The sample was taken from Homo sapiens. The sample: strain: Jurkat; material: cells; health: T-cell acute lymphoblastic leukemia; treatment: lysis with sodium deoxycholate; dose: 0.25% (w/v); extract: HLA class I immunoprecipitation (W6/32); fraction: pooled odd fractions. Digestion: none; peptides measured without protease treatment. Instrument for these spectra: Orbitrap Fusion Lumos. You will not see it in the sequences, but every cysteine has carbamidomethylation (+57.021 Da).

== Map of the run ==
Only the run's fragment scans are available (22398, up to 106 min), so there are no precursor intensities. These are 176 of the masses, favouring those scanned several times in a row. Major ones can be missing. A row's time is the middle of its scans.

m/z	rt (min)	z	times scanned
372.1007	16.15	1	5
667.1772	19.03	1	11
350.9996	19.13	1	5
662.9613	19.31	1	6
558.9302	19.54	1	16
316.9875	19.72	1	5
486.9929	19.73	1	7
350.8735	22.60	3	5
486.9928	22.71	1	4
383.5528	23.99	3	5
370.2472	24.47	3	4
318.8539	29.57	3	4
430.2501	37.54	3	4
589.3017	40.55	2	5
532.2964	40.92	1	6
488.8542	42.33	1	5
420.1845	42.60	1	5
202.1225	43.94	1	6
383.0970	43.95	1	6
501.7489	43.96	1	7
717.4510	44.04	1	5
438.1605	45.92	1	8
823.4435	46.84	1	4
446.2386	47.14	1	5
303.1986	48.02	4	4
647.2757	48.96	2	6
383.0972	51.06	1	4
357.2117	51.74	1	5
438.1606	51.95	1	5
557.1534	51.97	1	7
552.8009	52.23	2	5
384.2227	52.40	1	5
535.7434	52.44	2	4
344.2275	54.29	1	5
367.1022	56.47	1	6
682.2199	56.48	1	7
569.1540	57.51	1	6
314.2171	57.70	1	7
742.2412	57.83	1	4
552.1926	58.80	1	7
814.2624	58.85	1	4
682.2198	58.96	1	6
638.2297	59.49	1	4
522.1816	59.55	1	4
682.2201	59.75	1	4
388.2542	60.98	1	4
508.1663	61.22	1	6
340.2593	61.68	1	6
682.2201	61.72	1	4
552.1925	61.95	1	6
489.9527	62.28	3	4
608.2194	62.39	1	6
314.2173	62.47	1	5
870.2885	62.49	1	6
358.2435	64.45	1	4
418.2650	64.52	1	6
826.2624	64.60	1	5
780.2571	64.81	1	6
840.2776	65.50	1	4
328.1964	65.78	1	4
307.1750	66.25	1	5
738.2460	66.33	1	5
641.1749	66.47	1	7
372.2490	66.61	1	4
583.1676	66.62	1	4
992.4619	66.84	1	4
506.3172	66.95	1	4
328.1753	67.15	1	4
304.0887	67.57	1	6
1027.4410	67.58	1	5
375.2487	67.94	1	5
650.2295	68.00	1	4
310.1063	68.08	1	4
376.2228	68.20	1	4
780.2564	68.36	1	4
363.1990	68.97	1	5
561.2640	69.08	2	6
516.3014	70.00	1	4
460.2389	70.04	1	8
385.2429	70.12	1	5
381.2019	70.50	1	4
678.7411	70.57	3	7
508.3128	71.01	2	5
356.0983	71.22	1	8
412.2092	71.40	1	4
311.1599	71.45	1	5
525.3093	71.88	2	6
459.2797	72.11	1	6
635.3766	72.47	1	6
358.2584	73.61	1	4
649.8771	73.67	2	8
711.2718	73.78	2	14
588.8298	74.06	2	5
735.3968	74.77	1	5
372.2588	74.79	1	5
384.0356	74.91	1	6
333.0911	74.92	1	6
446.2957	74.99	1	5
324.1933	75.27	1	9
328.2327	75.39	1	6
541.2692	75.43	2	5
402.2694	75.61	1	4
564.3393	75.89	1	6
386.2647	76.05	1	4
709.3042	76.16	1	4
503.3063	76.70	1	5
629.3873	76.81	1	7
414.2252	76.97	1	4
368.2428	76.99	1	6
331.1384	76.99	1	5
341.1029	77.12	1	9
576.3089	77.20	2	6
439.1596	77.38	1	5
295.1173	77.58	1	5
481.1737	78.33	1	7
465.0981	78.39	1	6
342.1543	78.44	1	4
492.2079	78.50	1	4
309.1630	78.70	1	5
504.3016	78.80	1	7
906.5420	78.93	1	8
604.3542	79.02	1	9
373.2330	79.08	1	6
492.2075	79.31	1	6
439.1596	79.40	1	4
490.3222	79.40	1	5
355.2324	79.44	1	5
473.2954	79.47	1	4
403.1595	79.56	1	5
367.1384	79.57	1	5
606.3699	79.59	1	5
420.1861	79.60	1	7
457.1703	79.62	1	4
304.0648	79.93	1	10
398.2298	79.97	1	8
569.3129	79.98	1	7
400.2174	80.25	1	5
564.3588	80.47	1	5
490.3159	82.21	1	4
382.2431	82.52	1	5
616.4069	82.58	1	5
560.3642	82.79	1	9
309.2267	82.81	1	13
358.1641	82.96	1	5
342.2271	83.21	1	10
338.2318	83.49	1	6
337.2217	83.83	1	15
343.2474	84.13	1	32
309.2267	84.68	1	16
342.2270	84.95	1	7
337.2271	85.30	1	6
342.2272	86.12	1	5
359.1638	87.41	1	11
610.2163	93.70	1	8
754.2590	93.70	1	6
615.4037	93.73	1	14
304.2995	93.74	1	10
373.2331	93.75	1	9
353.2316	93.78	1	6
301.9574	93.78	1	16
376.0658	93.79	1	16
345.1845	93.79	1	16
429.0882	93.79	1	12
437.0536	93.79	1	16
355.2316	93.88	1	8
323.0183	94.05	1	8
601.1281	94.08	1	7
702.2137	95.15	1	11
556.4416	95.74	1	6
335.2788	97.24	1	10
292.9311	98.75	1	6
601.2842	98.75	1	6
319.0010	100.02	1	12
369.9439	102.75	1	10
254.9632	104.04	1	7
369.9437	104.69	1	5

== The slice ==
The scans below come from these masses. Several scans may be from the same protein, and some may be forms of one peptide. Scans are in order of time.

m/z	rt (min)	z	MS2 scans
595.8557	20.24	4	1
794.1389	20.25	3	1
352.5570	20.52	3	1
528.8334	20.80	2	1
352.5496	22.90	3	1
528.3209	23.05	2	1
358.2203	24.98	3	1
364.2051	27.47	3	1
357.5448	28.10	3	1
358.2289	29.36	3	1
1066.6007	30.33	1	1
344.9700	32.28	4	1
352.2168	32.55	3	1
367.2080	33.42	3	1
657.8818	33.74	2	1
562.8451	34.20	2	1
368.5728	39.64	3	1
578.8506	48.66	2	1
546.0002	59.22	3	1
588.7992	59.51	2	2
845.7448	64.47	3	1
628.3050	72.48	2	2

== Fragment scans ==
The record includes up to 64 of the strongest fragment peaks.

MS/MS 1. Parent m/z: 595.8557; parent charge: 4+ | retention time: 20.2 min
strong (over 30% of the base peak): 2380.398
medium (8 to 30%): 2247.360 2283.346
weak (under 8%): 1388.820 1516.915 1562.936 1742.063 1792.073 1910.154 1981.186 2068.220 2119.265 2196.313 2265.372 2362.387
Fragment matches: 2380.40 prec, 2283.35 y22, 2247.36 b22, 2196.31 y21, 2068.22 y20, 1910.15 y18, 1742.06 y16, 2119.27 b21, 1516.92 y14, 1388.82 y13, 1562.94 b16, 1981.19 y19, 1792.07 b18
ID: PSKSAPAPKKGSKKAVTKAQKKD
Chance of being right: 99%
Source protein: Histone H2B type 1-N (H2BC15, Q99877) (or a close relative)

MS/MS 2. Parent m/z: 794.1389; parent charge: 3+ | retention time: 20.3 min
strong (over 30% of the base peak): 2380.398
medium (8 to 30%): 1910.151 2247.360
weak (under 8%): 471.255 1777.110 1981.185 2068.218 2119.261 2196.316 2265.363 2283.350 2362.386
The same neutral mass as scan 1, at another charge and at about the same time. Shared peaks include that scan's b21, b22, y18, y19, y20, y21 and y22.
Fragment matches: 2380.40 prec, 1910.15 y18, 2247.36 b22, 2068.22 y20, 2196.32 y21, 2283.35 y22, 2119.26 b21, 1981.19 y19, 471.26 b5
ID: PSKSAPAPKKGSKKAVTKAQKKD
Chance of being right: 90%
Source protein: Histone H2B type 1-N (H2BC15, Q99877) (or a close relative)

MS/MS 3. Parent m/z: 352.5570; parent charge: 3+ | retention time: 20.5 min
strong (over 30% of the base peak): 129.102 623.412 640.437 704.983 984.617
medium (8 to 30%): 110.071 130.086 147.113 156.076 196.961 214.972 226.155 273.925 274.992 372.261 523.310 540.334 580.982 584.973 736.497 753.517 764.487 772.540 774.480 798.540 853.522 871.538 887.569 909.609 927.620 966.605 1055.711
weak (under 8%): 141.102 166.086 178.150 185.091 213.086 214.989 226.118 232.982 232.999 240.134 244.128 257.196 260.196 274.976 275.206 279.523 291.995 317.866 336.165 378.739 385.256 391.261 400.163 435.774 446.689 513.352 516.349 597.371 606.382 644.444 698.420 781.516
Fragment matches: 984.62 y8, 887.57 y7, 772.54 y6, 966.61 y8-H2O, 644.44 y5, 516.35 y4, 141.10 a2, 260.20 y2, 435.77 y7-NH3^2+
ID: APDKKKQKL
Chance of being right: 90%
Other contenders: ALQKVQQLK (confidence 10%)
Different peptides fit this precursor.
Source protein: Structural maintenance of chromosomes protein 4 (SMC4, Q9NTJ3)

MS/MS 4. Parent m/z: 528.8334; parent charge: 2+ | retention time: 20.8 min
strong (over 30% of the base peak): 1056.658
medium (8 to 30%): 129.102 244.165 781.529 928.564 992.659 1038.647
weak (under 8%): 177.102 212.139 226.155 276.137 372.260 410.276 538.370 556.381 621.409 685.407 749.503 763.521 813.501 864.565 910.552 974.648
Fragment matches: 1056.66 prec, 781.53 y7, 928.56 y8, 129.10 y1-H2O, 244.17 y2, 813.50 b7, 538.37 PKALK internal, 276.14 b2, 864.57 y8-CH4SO, 212.14 b2-CH4SO, 226.16 y2-H2O, 749.50 b7-CH4SO, 910.55 b8, 685.41 b6, 410.28 PKAL internal, 621.41 b6-CH4SO, 372.26 y3, 556.38 y5
ID: KM(ox)PKALKPK
Chance of being right: 99%
Source protein: Ribosome production factor 2 homolog (RPF2, Q9H7B2)

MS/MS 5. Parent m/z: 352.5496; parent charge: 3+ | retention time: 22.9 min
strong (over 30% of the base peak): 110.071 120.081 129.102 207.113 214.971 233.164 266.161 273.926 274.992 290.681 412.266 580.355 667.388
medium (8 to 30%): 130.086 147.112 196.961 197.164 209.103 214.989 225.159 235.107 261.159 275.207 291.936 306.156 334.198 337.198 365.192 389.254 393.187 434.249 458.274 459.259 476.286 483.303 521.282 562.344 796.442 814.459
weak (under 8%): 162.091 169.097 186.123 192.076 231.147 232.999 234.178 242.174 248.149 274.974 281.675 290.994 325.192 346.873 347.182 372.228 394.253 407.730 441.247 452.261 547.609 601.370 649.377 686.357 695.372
Fragment matches: 129.10 y1-H2O, 580.36 y5, 667.39 y6, 120.08 imm F, 233.16 LF-CO internal, 412.27 y3, 110.07 imm H, 266.16 HK internal, 290.68 y5^2+, 207.11 FS-CO internal, 814.46 y7, 483.30 y4, 275.21 y2, 434.25 PAHK internal, 476.29 b4, 306.16 PAH internal, 261.16 LF internal, 458.27 b4-H2O, 459.26 b4-NH3, 209.10 AH internal, 334.20 y6^2+, 393.19 SPAH internal, 235.11 FS internal, 130.09 y1-NH3, 147.11 y1, 337.20 AHK internal, 796.44 y7-H2O, 225.16 b2-NH3, 389.25 b3, 407.73 y7^2+, 372.23 b3-NH3, 649.38 y6-H2O, 346.87 prec-NH3^3+, 186.12 b3-H2O^2+, 394.25 y3-H2O, 169.10 PA internal, 325.19 y6-H2O^2+
ID: KLFSPAHKK
Chance of being right: 99%
Source protein: Endonuclease 8-like 3 (NEIL3, Q8TAT5)

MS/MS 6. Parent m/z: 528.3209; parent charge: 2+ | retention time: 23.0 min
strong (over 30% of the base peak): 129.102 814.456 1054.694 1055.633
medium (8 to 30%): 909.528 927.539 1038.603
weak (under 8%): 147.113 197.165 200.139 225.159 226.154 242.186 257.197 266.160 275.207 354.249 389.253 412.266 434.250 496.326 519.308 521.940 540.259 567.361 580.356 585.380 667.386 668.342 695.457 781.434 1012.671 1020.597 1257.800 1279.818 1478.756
The same neutral mass as scan 5, at another charge and at about the same time. Recurring here: scan 5's b3, y1, y2, y3, y5, y6 and y7.
Fragment matches: 1055.63 prec, 129.10 y1-H2O, 814.46 y7, 927.54 y8, 909.53 b8, 667.39 y6, 580.36 y5, 781.43 b7, 275.21 y2, 147.11 y1, 242.19 b2, 257.20 y2-H2O, 434.25 PAHK internal, 412.27 y3, 389.25 b3, 225.16 b2-NH3
ID: KLFSPAHKK
Chance of being right: 99%
Source protein: Endonuclease 8-like 3 (NEIL3, Q8TAT5)

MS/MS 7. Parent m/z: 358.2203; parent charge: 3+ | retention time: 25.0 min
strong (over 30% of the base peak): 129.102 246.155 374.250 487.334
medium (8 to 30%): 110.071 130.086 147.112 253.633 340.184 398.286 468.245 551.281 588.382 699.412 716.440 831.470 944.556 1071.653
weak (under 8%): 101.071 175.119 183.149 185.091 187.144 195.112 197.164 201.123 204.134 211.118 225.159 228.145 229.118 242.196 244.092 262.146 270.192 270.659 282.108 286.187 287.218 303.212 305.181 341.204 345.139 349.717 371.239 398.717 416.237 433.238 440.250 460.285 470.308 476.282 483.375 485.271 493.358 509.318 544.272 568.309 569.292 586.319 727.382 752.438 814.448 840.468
Fragment matches: 374.25 y3, 487.33 y4, 129.10 y1-H2O, 588.38 y5, 831.47 y7, 130.09 y1-NH3, 468.25 b4-NH3, 944.56 y8, 340.18 b3-NH3, 716.44 y6, 147.11 y1, 568.31 b5-H2O, 586.32 b5, 286.19 y2-NH3, 303.21 y2, 569.29 b5-NH3, 349.72 y6-H2O^2+, 101.07 imm Q, 485.27 b4, 229.12 LD internal, 244.09 DQ internal, 416.24 y7^2+, 341.20 b6-H2O^2+, 228.15 AR internal, 201.12 LD-CO internal, 225.16 b2-NH3, 814.45 y7-NH3, 470.31 y4-NH3, 345.14 DQT internal
ID: KLDQTIARK
Chance of being right: 99%
Source protein: SWI/SNF-related matrix-associated actin-dependent regulator of chromatin subfamily D member 2 (SMARCD2, Q92925)

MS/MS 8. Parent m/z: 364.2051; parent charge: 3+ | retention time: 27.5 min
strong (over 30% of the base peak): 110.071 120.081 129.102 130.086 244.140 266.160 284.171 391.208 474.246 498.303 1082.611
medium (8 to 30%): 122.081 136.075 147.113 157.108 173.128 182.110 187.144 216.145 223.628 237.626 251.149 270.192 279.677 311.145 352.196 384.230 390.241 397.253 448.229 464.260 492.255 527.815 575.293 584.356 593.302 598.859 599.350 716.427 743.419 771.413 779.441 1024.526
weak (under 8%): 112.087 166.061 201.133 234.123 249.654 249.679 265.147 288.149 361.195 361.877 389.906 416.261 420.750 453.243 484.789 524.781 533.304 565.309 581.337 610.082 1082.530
Fragment matches: 391.21 b3, 129.10 y1-H2O, 284.17 y2, 110.07 imm H, 120.08 imm F, 244.14 b2, 266.16 y2-H2O, 474.25 b4-H2O, 130.09 y1-NH3, 498.30 y4, 492.26 b4, 599.35 y5, 147.11 y1, 251.15 IH internal, 397.25 y3, 352.20 TIH internal, 575.29 b5-H2O, 464.26 a4, 237.63 b4-H2O^2+, 593.30 b5, 216.15 a2, 249.65 y4^2+, 112.09 imm R-NH3, 565.31 a5, 581.34 y5-H2O, 288.15 b5-H2O^2+, 453.24 TTIH internal
ID: RSFTTTIHK
Chance of being right: 99%
Source protein: Mitotic spindle assembly checkpoint protein MAD2A (MAD2L1, Q13257)

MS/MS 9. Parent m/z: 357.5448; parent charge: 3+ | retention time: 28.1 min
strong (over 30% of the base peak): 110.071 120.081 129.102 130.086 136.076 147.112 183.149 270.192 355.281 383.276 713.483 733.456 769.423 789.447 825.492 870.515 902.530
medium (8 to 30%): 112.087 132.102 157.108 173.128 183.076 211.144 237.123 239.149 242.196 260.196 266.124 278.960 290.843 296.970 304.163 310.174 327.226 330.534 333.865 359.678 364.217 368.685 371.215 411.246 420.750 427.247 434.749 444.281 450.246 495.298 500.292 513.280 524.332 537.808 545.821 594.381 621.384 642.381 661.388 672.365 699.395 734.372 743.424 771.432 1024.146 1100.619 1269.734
Fragment matches: 129.10 y1-H2O, 130.09 y1-NH3, 147.11 y1, 642.38 y6, 444.28 y4, 743.42 y7, 500.29 y9^2+, 260.20 y2, 183.08 b2-NH3, 333.87 y9^3+
ID: AQKTPTSPLK
Chance of being right: 90%
Source protein: SWI/SNF-related matrix-associated actin-dependent regulator of chromatin subfamily A member 5 (SMARCA5, O60264)

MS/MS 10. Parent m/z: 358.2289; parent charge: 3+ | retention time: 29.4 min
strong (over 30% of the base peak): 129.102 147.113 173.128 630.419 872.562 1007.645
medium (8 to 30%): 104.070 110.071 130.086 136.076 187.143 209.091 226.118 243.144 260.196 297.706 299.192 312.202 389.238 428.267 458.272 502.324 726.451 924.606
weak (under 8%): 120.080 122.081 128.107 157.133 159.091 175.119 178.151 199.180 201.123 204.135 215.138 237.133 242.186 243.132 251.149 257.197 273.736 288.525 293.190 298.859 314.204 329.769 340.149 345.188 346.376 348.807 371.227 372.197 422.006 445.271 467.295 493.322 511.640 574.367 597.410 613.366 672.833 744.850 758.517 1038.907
Fragment matches: 173.13 a2, 129.10 y1-H2O, 872.56 y7, 630.42 y5, 147.11 y1, 130.09 y1-NH3, 260.20 y2, 428.27 y7-NH3^2+, 502.32 y4, 243.14 NK internal, 389.24 y3, 201.12 b2, 758.52 y6, 243.13 LE internal, 371.23 y3-H2O, 215.14 LE-CO internal, 493.32 y8^2+, 242.19 y2-H2O, 257.20 KK internal
ID: SINKKLELK
Chance of being right: 99%
Source protein: Calcium-binding and coiled-coil domain-containing protein 2 (CALCOCO2, Q13137)

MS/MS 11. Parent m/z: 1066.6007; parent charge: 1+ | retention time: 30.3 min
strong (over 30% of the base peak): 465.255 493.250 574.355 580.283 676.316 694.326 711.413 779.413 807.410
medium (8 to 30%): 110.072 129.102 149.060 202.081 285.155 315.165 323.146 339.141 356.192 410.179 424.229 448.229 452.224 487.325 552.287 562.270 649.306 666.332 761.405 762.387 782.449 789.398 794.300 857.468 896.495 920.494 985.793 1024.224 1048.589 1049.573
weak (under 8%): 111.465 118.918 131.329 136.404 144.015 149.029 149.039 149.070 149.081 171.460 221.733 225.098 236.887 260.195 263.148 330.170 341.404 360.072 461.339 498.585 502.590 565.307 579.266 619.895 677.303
Fragment matches: 694.33 b7, 807.41 b8, 465.26 a5, 493.25 b5, 580.28 b6, 779.41 a8, 676.32 b7-H2O, 711.41 y6, 574.36 y5, 110.07 imm H, 920.49 b9, 896.50 y8, 452.22 HSNI internal, 285.16 b3, 1049.57 prec-NH3, 1048.59 prec-H2O, 782.45 y7, 356.19 b4, 562.27 b6-H2O, 666.33 a7, 789.40 b8-H2O, 129.10 y1-H2O, 339.14 HSN internal, 323.15 NAH internal, 315.17 SNI internal, 552.29 a6, 410.18 NAHS internal, 487.33 y4, 202.08 SN internal, 677.30 b7-NH3, 225.10 HS internal, 260.20 y2
ID: AVNAHSNILK
Chance of being right: 99%
Source protein: MICOS complex subunit MIC60 (IMMT, Q16891)

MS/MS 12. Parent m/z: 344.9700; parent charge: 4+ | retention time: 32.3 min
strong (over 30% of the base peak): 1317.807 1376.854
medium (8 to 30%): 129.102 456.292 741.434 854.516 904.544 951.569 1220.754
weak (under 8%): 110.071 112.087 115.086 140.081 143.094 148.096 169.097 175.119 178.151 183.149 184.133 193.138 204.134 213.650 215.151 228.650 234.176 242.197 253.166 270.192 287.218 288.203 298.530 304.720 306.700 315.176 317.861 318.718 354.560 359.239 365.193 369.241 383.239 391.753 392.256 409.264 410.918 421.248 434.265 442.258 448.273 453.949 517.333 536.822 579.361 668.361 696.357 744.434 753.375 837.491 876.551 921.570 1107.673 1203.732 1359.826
Fragment matches: 1376.85 prec, 951.57 y8, 1220.75 y10, 456.29 y4, 904.54 b7-NH3, 741.43 y6, 854.52 y7, 359.24 y3, 213.65 b3^2+, 409.26 b3-NH3, 175.12 y1, 921.57 b7, 270.19 b2, 383.24 b6^2+, 1107.67 y9, 288.20 y2, 306.70 y5^2+, 112.09 imm R-NH3, 228.65 y4^2+, 1203.73 y10-NH3, 317.86 y8^3+, 242.20 a2, 837.49 y7-NH3, 318.72 b5^2+, 253.17 b2-NH3, 536.82 b9-NH3^2+
ID: RLRPLERPALR
Chance of being right: 99%
Source protein: PHD finger protein 20-like protein 1 (PHF20L1, A8MW92)

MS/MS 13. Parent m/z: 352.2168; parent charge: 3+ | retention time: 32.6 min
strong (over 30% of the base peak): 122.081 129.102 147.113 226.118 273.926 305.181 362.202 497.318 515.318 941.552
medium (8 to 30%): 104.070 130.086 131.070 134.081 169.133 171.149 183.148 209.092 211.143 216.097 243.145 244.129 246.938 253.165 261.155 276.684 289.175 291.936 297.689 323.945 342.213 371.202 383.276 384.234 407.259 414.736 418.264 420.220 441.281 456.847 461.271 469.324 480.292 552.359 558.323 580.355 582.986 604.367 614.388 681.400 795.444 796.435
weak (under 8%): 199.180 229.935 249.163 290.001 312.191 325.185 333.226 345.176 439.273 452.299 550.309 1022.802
Fragment matches: 497.32 b4, 129.10 y1-H2O, 941.55 y8, 362.20 y3, 147.11 y1, 261.16 y2, 384.23 LRN internal, 130.09 y1-NH3, 480.29 b4-NH3, 243.15 y2-H2O, 244.13 y2-NH3, 383.28 b3, 461.27 y4, 469.32 a4, 289.18 b5-NH3^2+, 558.32 y5, 297.69 b5^2+, 414.74 y7^2+, 199.18 a2, 345.18 y3-NH3, 249.16 b4^2+
ID: ILRNPVTNK
Chance of being right: 99%
Source protein: U2 small nuclear ribonucleoprotein A' (SNRPA1, P09661)
Probably mixed in: VVNKVPLTGK, 3+, precursor 352.23. Ions: 305.18 y3, 418.26 y4, 441.28 b4, 515.32 y5, 614.39 y6

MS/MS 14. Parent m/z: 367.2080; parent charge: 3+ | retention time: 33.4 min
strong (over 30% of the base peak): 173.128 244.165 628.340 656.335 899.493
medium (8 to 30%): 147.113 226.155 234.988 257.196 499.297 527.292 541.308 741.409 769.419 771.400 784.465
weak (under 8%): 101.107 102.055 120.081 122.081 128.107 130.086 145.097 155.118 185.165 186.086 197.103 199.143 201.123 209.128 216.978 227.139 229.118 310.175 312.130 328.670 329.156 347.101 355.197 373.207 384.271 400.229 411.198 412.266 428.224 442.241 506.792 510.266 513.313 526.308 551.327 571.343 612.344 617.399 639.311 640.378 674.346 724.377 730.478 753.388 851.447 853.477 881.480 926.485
Fragment matches: 173.13 a2, 244.17 y2, 899.49 y8, 628.34 b6, 784.47 y7, 147.11 y1, 226.16 y2-H2O, 329.16 DGR internal, 428.22 DGRV internal, 355.20 y3-H2O, 881.48 y8-H2O, 130.09 y1-NH3, 201.12 b2, 506.79 y9^2+, 227.14 y2-NH3, 412.27 GRVV internal, 199.14 VV internal, 102.06 imm E, 442.24 IDGR internal, 101.11 imm K, 571.34 y5, 373.21 y3, 229.12 ID internal
ID: SIDGRVVEPK
Chance of being right: 99%
Source protein: Heterogeneous nuclear ribonucleoproteins A2/B1 (HNRNPA2B1, P22626)

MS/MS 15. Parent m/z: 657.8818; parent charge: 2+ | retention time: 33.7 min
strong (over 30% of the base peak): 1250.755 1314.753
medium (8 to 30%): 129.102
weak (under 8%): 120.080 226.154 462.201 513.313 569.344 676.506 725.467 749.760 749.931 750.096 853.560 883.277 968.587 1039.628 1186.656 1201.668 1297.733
Fragment matches: 1314.75 prec, 1186.66 y10, 1039.63 y9, 513.31 y4, 853.56 y7, 968.59 y8, 725.47 y6, 462.20 b4
ID: KM(ox)ADKVLPQRI
Chance of being right: 90%
Source protein: SWI/SNF-related matrix-associated actin-dependent regulator of chromatin subfamily D member 2 (SMARCD2, Q92925)

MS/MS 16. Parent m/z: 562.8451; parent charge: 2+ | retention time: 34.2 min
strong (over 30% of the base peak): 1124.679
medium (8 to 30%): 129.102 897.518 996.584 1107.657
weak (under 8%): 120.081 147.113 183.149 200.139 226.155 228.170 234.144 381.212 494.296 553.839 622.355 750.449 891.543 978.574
Fragment matches: 1124.68 prec, 129.10 y1-H2O, 897.52 y7, 996.58 y8, 750.45 y6, 978.57 b8, 891.54 b7, 234.14 y2, 553.84 prec-H2O^2+, 622.36 y5, 381.21 y3, 147.11 y1, 120.08 imm F, 494.30 y4, 228.17 b2
ID: KVFKQIFSK
Chance of being right: 99%
Source protein: Dihydroxyacetone phosphate acyltransferase (GNPAT, O15228)

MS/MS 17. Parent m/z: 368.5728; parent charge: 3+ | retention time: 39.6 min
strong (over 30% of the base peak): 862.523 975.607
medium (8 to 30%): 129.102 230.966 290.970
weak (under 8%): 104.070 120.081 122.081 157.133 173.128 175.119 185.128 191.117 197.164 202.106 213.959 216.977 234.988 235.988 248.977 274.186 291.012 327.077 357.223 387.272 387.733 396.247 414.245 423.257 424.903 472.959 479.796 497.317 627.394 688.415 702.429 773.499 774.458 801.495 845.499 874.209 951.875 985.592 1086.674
Fragment matches: 975.61 y8, 862.52 y7, 845.50 y7-NH3, 175.12 y1, 774.46 y6-NH3, 120.08 imm F, 157.13 LA-CO internal, 627.39 y5-NH3, 274.19 y2, 387.73 y6-NH3^2+, 185.13 LA internal, 479.80 y8-NH3^2+, 387.27 y3, 396.25 y6^2+, 423.26 y7-NH3^2+
ID: KLAFRTLVR
Chance of being right: 99%
Source protein: tRNA-dihydrouridine(20a/20b) synthase [NAD(P)+]-like (DUS4L, O95620)

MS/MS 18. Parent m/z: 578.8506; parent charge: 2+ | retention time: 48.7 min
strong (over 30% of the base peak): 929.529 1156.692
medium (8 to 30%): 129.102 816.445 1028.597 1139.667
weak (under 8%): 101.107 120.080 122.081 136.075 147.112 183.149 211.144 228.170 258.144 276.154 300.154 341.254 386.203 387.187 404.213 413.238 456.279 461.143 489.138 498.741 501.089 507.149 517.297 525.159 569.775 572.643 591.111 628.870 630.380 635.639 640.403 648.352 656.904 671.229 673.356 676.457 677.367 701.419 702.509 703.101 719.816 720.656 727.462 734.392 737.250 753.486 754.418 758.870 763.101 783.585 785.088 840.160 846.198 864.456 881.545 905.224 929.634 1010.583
Fragment matches: 1156.69 prec, 929.53 y8, 129.10 y1-H2O, 1028.60 y9, 816.45 y7, 701.42 y6, 228.17 b2, 517.30 y4, 404.21 y3, 1010.58 b9, 640.40 b6, 456.28 b4, 413.24 LDAI internal, 147.11 y1, 753.49 b7, 630.38 y5, 258.14 y2-H2O, 387.19 y3-NH3, 300.15 LDA internal, 101.11 a1, 881.55 b8, 276.15 y2, 211.14 b2-NH3, 341.25 b3, 386.20 y3-H2O
ID: KVLDAIIQEK
Chance of being right: 99%
Source protein: Structural maintenance of chromosomes protein 4 (SMC4, Q9NTJ3)

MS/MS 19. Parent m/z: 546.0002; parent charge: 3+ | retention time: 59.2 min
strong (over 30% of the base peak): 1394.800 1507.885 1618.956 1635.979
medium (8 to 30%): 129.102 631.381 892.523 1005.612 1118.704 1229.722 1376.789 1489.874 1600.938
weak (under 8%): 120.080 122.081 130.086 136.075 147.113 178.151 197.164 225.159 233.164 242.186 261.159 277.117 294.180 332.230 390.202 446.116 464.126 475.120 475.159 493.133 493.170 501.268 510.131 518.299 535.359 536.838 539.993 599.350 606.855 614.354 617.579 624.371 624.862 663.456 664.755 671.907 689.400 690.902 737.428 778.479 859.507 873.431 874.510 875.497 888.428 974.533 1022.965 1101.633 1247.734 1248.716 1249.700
Fragment matches: 1635.98 prec, 1394.80 y11, 1507.89 y12, 129.10 y1-H2O, 1489.87 b12, 892.52 y7, 1005.61 y8, 1229.72 b10, 1376.79 y11-H2O, 631.38 b5, 624.37 y10^2+, 390.20 LFE internal, 539.99 prec-H2O^3+, 147.11 y1, 778.48 y6, 277.12 FE internal, 1247.73 y10, 294.18 y2, 120.08 imm F, 671.91 b11^2+, 261.16 LF internal, 1101.63 b9, 663.46 y5, 535.36 y4, 130.09 y1-NH3, 518.30 b4, 233.16 LF-CO internal, 614.35 b5-NH3, 501.27 b4-NH3, 225.16 b2-NH3, 874.51 y7-H2O, 242.19 b2, 606.86 b10-NH3^2+, 332.23 y5^2+, 875.50 y7-NH3
ID: KLFEILNDKKLFK
Chance of being right: 99%
Source protein: Probable ATP-dependent RNA helicase DDX59 (DDX59, Q5T1V6)

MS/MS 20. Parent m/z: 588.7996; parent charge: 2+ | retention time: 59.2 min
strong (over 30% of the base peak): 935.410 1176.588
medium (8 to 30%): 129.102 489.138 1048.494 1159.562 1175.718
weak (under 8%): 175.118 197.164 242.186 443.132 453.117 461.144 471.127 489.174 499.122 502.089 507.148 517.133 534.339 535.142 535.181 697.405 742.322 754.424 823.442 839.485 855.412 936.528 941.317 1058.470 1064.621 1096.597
Fragment matches: -
ID: unknown

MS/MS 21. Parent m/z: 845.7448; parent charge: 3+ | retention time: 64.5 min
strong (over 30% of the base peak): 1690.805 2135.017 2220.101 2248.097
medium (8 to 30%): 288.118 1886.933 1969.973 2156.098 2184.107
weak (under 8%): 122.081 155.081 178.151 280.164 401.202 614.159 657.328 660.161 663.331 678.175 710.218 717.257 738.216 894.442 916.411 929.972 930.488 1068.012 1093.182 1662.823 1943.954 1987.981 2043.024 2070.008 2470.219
Fragment matches: 2248.10 b21, 2220.10 a21, 2135.02 b20, 1690.81 b16, 1886.93 b18, 288.12 y3, 2184.11 b21-CH4SO, 1969.97 b19-H2O, 1987.98 b19, 1662.82 a16, 916.41 b9, 1068.01 b20^2+, 155.08 PG internal, 401.20 y4, 894.44 b17^2+
ID: AASRSQAEDVRVEGSFPVTM(ox)LPGD
Chance of being right: 90%
Source protein: Isocitrate dehydrogenase [NAD] subunit beta, mitochondrial (IDH3B, O43837)

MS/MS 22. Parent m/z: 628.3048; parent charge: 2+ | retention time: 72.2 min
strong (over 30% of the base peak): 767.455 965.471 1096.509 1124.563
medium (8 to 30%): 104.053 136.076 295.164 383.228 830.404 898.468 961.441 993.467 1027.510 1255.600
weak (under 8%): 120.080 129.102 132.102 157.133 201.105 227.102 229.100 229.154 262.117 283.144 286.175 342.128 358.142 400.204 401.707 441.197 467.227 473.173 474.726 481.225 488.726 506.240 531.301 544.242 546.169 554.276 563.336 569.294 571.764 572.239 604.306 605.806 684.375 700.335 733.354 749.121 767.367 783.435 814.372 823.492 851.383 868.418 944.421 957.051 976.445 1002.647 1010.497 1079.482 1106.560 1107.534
Fragment matches: 1124.56 y9, 1255.60 prec, 1027.51 y8, 961.44 b8, 104.05 imm M, 136.08 imm Y, 295.16 y2, 898.47 y7, 684.38 y5, 473.17 b4, 201.11 a2, 783.44 y6, 441.20 PEDV internal, 132.10 y1, 358.14 b3, 342.13 PED internal, 227.10 PE internal, 572.24 b5, 120.08 imm F, 481.23 b8^2+, 554.28 y9-NH3^2+, 229.10 b2, 569.29 PEDVK internal, 1010.50 y8-NH3, 700.34 b6, 1107.53 y9-NH3, 1106.56 y9-H2O, 814.37 b7, 944.42 b8-NH3, 262.12 NF internal, 544.24 a5
ID: MPEDVKNFYL
Chance of being right: 99%
Source protein: Tubulin polyglutamylase complex subunit 2 (TPGS2, Q68CL5)

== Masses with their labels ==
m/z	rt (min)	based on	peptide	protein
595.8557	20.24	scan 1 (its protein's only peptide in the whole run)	PSKSAPAPKKGSKKAVTKAQKKD	H2BC15 (or a close relative) (rests on one peptide)
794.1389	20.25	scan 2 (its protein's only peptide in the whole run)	PSKSAPAPKKGSKKAVTKAQKKD	H2BC15 (or a close relative) (rests on one peptide)
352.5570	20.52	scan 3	APDKKKQKL	SMC4
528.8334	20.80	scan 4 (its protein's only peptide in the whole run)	KM(ox)PKALKPK	RPF2 (rests on one peptide)
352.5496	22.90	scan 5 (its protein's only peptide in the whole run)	KLFSPAHKK	NEIL3 (rests on one peptide)
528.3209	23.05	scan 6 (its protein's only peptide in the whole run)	KLFSPAHKK	NEIL3 (rests on one peptide)
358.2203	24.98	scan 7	KLDQTIARK	SMARCD2
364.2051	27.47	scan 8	RSFTTTIHK	MAD2L1
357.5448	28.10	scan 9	AQKTPTSPLK	SMARCA5
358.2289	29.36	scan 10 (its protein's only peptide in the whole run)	SINKKLELK	CALCOCO2 (rests on one peptide)
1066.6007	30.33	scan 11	AVNAHSNILK	IMMT
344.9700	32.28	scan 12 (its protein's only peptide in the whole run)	RLRPLERPALR	PHF20L1 (rests on one peptide)
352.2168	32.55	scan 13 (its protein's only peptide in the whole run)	ILRNPVTNK	SNRPA1 (rests on one peptide)
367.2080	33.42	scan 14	SIDGRVVEPK	HNRNPA2B1
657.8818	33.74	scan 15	KM(ox)ADKVLPQRI	SMARCD2
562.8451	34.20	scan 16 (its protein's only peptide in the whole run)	KVFKQIFSK	GNPAT (rests on one peptide)
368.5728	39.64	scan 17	KLAFRTLVR	DUS4L
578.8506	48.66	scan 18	KVLDAIIQEK	SMC4
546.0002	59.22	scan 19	KLFEILNDKKLFK	DDX59
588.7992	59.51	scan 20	unknown	-
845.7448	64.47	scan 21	AASRSQAEDVRVEGSFPVTM(ox)LPGD	IDH3B
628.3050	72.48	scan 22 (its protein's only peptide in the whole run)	MPEDVKNFYL	TPGS2 (rests on one peptide)

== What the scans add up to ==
- Scans 3 and 18: 2 peptides of Structural maintenance of chromosomes protein 4 (SMC4, Q9NTJ3). These scans cover residues 598-607 and 850-858 of its 1288 residues.
- Scans 7 and 15: 2 peptides of SWI/SNF-related matrix-associated actin-dependent regulator of chromatin subfamily D member 2 (SMARCD2, Q92925). These scans cover residues 139-149 and 168-176 of its 531 residues.